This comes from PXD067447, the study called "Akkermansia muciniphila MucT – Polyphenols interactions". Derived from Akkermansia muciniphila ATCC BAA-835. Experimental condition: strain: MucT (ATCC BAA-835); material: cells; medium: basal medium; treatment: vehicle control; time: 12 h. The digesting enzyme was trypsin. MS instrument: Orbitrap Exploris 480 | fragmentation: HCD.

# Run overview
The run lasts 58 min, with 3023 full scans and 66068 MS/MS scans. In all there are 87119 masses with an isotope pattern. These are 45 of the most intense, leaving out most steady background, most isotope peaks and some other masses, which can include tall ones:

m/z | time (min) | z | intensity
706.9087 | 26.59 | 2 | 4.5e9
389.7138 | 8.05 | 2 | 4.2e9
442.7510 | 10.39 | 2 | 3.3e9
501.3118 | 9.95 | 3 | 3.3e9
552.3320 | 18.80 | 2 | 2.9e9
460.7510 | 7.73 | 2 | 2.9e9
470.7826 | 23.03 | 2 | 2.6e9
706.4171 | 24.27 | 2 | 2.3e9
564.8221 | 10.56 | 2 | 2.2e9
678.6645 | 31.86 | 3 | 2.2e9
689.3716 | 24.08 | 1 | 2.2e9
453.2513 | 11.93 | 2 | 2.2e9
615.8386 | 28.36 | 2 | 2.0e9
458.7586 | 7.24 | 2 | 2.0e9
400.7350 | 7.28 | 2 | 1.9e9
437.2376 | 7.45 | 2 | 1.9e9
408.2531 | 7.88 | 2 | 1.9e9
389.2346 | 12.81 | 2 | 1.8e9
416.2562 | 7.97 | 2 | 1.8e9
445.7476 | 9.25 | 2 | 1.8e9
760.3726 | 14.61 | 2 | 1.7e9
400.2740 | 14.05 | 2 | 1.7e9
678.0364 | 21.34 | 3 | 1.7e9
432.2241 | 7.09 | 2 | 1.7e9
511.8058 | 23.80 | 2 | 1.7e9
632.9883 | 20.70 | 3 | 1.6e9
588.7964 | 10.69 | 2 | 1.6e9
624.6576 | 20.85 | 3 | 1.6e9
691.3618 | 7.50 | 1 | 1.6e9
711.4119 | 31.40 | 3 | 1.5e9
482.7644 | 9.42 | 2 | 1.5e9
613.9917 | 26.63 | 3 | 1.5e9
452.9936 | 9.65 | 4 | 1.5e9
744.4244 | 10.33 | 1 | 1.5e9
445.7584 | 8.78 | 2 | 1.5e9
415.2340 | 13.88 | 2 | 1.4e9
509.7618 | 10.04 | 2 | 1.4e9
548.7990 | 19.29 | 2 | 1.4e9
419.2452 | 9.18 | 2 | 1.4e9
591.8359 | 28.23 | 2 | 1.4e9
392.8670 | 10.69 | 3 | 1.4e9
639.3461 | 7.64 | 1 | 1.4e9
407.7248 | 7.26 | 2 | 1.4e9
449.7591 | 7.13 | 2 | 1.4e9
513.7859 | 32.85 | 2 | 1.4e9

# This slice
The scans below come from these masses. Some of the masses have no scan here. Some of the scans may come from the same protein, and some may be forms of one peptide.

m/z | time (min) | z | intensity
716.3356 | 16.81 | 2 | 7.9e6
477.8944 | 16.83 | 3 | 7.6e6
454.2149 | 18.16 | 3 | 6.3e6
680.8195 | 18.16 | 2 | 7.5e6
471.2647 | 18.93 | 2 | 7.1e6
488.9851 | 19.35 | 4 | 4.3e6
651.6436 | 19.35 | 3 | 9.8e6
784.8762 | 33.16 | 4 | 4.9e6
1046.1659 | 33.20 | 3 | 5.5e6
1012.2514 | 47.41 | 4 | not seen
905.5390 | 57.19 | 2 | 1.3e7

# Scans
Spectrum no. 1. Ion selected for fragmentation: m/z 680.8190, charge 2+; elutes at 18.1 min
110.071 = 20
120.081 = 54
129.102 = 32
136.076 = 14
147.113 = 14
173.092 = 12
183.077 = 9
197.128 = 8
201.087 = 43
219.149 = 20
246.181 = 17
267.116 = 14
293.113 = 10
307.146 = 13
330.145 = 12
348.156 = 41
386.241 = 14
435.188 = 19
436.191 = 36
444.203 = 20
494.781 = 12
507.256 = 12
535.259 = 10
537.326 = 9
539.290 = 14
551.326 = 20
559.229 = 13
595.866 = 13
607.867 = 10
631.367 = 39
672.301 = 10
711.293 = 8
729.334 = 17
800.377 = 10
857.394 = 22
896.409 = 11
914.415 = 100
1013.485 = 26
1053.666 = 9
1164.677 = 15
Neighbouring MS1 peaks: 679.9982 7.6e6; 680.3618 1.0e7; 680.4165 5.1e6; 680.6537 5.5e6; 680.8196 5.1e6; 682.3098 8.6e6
Fragment ions: 147.11 (y1+), 307.15 (y3+), 444.20 (y4+), 559.23 (y5+), 729.33 (y7+), 800.38 (y8+), 857.39 (y9+), 914.42 (y10+), 1013.49 (y11+), 201.09 (b2+), 348.16 (b3+), 129.10 (y1-H2O+), 896.41 (y10-H2O+), 183.08 (b2-H2O+), 330.15 (b3-H2O+), 173.09 (a2+), 110.07 (imm(H)), 120.08 (imm(F))
Suggested sequence: EAFVGGAGIDHCGK - 99%
From: 3-isopropylmalate dehydrogenase (leuB, B2UQ84)

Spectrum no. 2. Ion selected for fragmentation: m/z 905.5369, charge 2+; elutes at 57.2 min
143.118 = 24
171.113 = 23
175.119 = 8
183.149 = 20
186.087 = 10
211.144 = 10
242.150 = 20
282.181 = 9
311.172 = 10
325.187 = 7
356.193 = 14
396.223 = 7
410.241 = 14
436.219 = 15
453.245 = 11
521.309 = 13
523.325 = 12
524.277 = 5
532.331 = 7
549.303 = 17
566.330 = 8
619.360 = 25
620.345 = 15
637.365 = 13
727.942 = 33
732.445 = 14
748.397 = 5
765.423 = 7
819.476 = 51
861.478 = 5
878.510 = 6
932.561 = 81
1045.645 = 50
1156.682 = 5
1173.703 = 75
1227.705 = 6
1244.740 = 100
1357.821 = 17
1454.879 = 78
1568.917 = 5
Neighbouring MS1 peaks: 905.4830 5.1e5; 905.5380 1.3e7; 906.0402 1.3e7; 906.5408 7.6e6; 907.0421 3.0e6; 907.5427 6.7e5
Fragment ions: 175.12 (y1+), 532.33 (y4+), 619.36 (y5+), 732.45 (y6+), 819.48 (y7+), 932.56 (y8+), 1045.65 (y9+), 523.33 (y9++), 1173.70 (y10+), 1244.74 (y11+), 1357.82 (y12+), 1454.88 (y13+), 727.94 (y13++), 1568.92 (y14+), 171.11 (b2+), 242.15 (b3+), 356.19 (b4+), 453.25 (b5+), 566.33 (b6+), 637.37 (b7+), 765.42 (b8+), 878.51 (b9+), 1156.68 (y10-NH3+), 1227.71 (y11-NH3+), 436.22 (b5-NH3+), 549.30 (b6-NH3+), 620.35 (b7-NH3+), 748.40 (b8-NH3+), 861.48 (b9-NH3+), 143.12 (a2+), 183.15 (PI-CO internal), 186.09 (AN internal), 211.14 (PI internal), 282.18 (PIA internal), 325.19 (NPI internal), 396.22 (IANP internal), 410.24 (PIAQ internal)
Suggested sequence: GIANPIAQILSLSMLLR - 99%
From: 3-isopropylmalate dehydrogenase (leuB, B2UQ84)

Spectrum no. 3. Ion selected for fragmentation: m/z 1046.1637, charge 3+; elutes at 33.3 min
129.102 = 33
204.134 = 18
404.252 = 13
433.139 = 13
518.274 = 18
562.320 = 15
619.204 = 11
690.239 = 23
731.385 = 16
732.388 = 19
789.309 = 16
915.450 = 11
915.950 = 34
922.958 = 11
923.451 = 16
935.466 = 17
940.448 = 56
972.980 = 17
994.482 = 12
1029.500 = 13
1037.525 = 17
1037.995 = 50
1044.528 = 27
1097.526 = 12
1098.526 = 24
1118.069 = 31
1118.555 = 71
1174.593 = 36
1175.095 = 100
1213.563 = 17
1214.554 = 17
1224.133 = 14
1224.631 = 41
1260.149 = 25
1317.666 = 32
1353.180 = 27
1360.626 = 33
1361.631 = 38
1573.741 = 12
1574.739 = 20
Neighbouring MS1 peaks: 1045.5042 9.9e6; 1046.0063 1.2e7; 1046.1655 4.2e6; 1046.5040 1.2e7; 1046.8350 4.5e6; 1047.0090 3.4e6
Fragment ions: 940.45 (y8+), 922.96 (y16++), 1044.53 (y19++), 1174.59 (y21++), 1224.13 (y22++), 433.14 (b4+), 619.20 (b6+), 690.24 (b7+), 789.31 (b8+)
Suggested sequence: ACEEADAVLFGSVGGPKWEHLPANEQPER - 90%
From: 3-isopropylmalate dehydrogenase (leuB, B2UQ84)
Likely interfering peptide: FNKQNVFDYGWESASLGK/2 at m/z 1045.51, with 204.13 (y2+), 404.25 (y4+), 518.27 (b4+), 562.32 (y6+), 731.39 (b6+), 1097.53 (y10+), 1213.56 (b10+)

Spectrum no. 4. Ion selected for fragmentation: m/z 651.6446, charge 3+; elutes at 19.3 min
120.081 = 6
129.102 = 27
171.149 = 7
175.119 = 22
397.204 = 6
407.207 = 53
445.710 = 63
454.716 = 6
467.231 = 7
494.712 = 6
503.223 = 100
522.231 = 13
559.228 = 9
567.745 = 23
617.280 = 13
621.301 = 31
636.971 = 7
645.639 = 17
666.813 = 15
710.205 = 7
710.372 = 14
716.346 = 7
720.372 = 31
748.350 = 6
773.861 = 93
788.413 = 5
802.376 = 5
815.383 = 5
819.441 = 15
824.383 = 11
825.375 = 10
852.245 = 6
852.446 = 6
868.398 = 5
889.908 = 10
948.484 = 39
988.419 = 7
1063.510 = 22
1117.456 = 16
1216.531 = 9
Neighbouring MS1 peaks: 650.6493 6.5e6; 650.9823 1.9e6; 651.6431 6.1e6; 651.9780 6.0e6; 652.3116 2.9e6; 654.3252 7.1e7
Fragment ions: 175.12 (y1+), 407.21 (y3+), 522.23 (y4+), 621.30 (y5+), 720.37 (y6+), 819.44 (y7+), 948.48 (y8+), 1063.51 (y9+), 825.38 (y14++), 445.71 (b7++), 503.22 (b8++), 567.75 (b9++), 617.28 (b10++), 666.81 (b11++), 716.35 (b12++), 773.86 (b13++), 824.38 (b14++), 889.91 (b15++), 988.42 (b8-NH3+), 494.71 (b8-NH3++), 1117.46 (b9-NH3+), 559.23 (b9-NH3++), 1216.53 (b10-NH3+), 815.38 (b14-H2O++), 645.64 (prec-H2O+++), 120.08 (imm(F))
Suggested sequence: FREREGDDEVVVDTMR - 99%
From: 3-isopropylmalate dehydrogenase (leuB, B2UQ84)

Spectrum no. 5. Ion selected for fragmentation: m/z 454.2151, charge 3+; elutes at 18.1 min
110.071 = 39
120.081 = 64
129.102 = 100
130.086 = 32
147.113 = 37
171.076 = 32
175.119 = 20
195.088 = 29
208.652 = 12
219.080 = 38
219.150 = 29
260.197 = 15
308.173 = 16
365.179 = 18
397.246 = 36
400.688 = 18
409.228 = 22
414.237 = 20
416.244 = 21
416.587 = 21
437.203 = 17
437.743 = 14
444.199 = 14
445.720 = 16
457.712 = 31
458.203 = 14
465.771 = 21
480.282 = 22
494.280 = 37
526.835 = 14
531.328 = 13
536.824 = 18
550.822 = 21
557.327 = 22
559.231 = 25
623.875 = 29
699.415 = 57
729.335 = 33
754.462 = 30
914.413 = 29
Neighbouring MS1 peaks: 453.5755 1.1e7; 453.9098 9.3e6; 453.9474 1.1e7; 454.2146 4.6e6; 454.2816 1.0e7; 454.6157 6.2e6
The same neutral mass as scan 1, in a different charge state and at about the same time. Shared peaks include scan 1's y1+, y4+, y5+, y7+ and y10+.
Fragment ions: 147.11 (y1+), 444.20 (y4+), 559.23 (y5+), 729.34 (y7+), 400.69 (y8++), 914.41 (y10+), 457.71 (y10++), 129.10 (y1-H2O+), 130.09 (y1-NH3+), 110.07 (imm(H)), 120.08 (imm(F))
Suggested sequence: EAFVGGAGIDHCGK - 90%
From: 3-isopropylmalate dehydrogenase (leuB, B2UQ84)

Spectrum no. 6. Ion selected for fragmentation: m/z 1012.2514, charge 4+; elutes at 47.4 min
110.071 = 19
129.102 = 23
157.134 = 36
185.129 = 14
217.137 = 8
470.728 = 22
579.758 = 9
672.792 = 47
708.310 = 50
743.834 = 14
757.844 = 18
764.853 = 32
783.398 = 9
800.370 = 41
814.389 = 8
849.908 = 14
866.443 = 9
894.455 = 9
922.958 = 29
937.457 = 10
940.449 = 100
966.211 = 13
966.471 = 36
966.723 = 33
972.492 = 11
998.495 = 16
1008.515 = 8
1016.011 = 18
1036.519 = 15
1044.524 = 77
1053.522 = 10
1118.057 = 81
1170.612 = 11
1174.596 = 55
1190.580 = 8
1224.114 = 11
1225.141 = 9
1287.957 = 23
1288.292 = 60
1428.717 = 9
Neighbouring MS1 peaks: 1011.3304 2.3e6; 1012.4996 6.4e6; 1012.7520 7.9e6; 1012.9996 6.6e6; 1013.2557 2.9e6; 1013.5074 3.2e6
Relative to scan 3, the neutral mass is about 909.51 Da heavier. The peaks in common include scan 3's y8+, y16++, y19++, y21++ and y22++.
Fragment ions: 940.45 (y8+), 470.73 (y8++), 1053.52 (y9+), 1190.58 (y10+), 894.46 (y15++), 922.96 (y16++), 972.49 (y17++), 1016.01 (y18++), 1044.52 (y19++), 1118.06 (y20++), 1174.60 (y21++), 783.40 (y21+++), 1224.11 (y22++), 1287.96 (y35+++), 185.13 (b2+), 764.85 (b14++), 800.37 (b15++), 849.91 (b16++), 1428.72 (b27++), 998.50 (b28+++), 1036.52 (y9-NH3+), 157.13 (a2+), 110.07 (imm(H)), 1288.29 (y35+++ M+1)
Suggested sequence: ALPEETIRACEEADAVLFGSVGGPKWEHLPANEQPER - 90%
From: 3-isopropylmalate dehydrogenase (leuB, B2UQ84)

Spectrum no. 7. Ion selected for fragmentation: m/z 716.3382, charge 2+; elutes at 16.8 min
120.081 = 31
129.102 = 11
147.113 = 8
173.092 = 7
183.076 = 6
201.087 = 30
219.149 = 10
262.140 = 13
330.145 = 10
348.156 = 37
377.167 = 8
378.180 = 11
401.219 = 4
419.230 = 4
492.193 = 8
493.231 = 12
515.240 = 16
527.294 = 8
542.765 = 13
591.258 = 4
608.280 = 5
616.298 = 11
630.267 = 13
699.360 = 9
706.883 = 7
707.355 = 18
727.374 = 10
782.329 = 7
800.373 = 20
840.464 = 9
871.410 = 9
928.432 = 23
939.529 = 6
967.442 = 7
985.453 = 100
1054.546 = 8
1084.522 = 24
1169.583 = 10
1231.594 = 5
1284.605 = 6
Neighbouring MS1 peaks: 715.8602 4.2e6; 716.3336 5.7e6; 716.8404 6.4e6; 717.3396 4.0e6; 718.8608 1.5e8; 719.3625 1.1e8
Compared with scan 5, this peptide measures about 71.04 Da heavier. Recurring here: that scan's y1+. Shifted by that mass, divided by the ion's charge: that scan's y4+ to 515.24, y5+ to 630.27, y7+ to 800.37, y10+ to 985.45, y10++ to 493.23.
Fragment ions: 147.11 (y1+), 378.18 (y3+), 515.24 (y4+), 630.27 (y5+), 800.37 (y7+), 871.41 (y8+), 928.43 (y9+), 985.45 (y10+), 493.23 (y10++), 1084.52 (y11+), 542.77 (y11++), 1231.59 (y12+), 616.30 (y12++), 201.09 (b2+), 348.16 (b3+), 129.10 (y1-H2O+), 967.44 (y10-H2O+), 183.08 (b2-H2O+), 330.15 (b3-H2O+), 173.09 (a2+), 120.08 (imm(F))
Suggested sequence: EAFVGGAGIDHC(+71.04)GK - 75%
From: 3-isopropylmalate dehydrogenase (leuB, B2UQ84), if the peptide is right

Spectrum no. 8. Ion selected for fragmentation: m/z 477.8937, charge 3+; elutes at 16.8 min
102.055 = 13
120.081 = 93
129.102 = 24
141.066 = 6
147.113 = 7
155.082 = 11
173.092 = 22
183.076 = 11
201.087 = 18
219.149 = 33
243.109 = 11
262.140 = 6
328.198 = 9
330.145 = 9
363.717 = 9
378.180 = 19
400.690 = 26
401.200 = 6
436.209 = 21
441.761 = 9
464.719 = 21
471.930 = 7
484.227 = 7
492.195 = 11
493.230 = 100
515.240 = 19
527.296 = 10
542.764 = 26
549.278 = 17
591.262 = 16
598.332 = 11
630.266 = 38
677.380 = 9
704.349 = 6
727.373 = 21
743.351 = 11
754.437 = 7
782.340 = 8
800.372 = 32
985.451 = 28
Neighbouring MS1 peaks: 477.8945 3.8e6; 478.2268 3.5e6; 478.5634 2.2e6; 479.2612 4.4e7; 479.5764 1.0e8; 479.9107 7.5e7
Against scan 5, the neutral mass is about 71.04 Da heavier. Recurring here: scan 5's y1+. Shifted by that mass, divided by the ion's charge: scan 5's y4+ to 515.24, y5+ to 630.27, y7+ to 800.37, y8++ to 436.21, y10+ to 985.45.
Fragment ions: 147.11 (y1+), 378.18 (y3+), 515.24 (y4+), 630.27 (y5+), 743.35 (y6+), 800.37 (y7+), 400.69 (y7++), 436.21 (y8++), 464.72 (y9++), 985.45 (y10+), 493.23 (y10++), 542.76 (y11++), 201.09 (b2+), 129.10 (y1-H2O+), 484.23 (y10-H2O++), 183.08 (b2-H2O+), 330.15 (b3-H2O+), 102.06 (a1+), 173.09 (a2+), 243.11 (GGAG internal), 120.08 (imm(F))
Suggested sequence: EAFVGGAGIDHC(+71.04)GK - 75%
From: 3-isopropylmalate dehydrogenase (leuB, B2UQ84), if the peptide is right

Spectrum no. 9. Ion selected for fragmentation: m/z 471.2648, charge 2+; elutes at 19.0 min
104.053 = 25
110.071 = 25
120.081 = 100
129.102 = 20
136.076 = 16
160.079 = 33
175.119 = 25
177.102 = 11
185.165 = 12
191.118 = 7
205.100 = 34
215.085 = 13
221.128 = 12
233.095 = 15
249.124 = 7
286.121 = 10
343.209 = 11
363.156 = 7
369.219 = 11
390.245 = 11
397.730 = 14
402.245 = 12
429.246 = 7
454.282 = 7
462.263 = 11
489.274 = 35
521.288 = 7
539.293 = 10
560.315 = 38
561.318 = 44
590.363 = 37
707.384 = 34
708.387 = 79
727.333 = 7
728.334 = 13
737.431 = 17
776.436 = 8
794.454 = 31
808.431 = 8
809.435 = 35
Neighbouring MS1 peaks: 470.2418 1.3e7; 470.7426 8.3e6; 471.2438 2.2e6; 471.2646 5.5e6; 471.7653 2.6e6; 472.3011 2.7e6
Fragment ions: 390.25 (y3+), 590.36 (y5+), 737.43 (y6+), 369.22 (y6++), 794.45 (y7+), 397.73 (y7++), 205.10 (b2+), 129.10 (y1-H2O+), 776.44 (y7-H2O+), 177.10 (a2+), 462.26 (prec-H2O++), 343.21 (VSR internal), 120.08 (imm(F))
Suggested sequence: FGFTVSRK - 98%
From: 3-isopropylmalate dehydrogenase (leuB, B2UQ84)
Likely interfering peptide: MTFASGAVR/2 at m/z 470.24, with 175.12 (y1+), 233.10 (b2+), 402.25 (y4+), 560.32 (y6+), 707.38 (y7+), 808.43 (y8+)

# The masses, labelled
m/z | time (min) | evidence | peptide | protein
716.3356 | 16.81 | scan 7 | EAFVGGAGIDHC(+71.04)GK (uncertain) | leuB, if the peptide is right
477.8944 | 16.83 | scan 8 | EAFVGGAGIDHC(+71.04)GK (uncertain) | leuB, if the peptide is right
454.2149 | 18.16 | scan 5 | EAFVGGAGIDHCGK | leuB
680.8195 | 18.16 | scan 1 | EAFVGGAGIDHCGK | leuB
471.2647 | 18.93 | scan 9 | FGFTVSRK | leuB
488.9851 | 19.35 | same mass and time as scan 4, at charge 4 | FREREGDDEVVVDTMR | leuB
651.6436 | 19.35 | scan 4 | FREREGDDEVVVDTMR | leuB
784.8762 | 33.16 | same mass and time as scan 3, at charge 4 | ACEEADAVLFGSVGGPKWEHLPANEQPER | leuB
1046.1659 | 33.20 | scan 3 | ACEEADAVLFGSVGGPKWEHLPANEQPER | leuB
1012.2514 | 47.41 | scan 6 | ALPEETIRACEEADAVLFGSVGGPKWEHLPANEQPER | leuB
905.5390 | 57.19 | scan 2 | GIANPIAQILSLSMLLR | leuB

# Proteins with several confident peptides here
- Scans 1, 2, 3, 4, 5, 6 and 9: 6 peptides of 3-isopropylmalate dehydrogenase (leuB, B2UQ84). These scans cover residues 35-93, 152-167 and 301-317 of its 369 residues. Scans 7 and 8 may belong here too.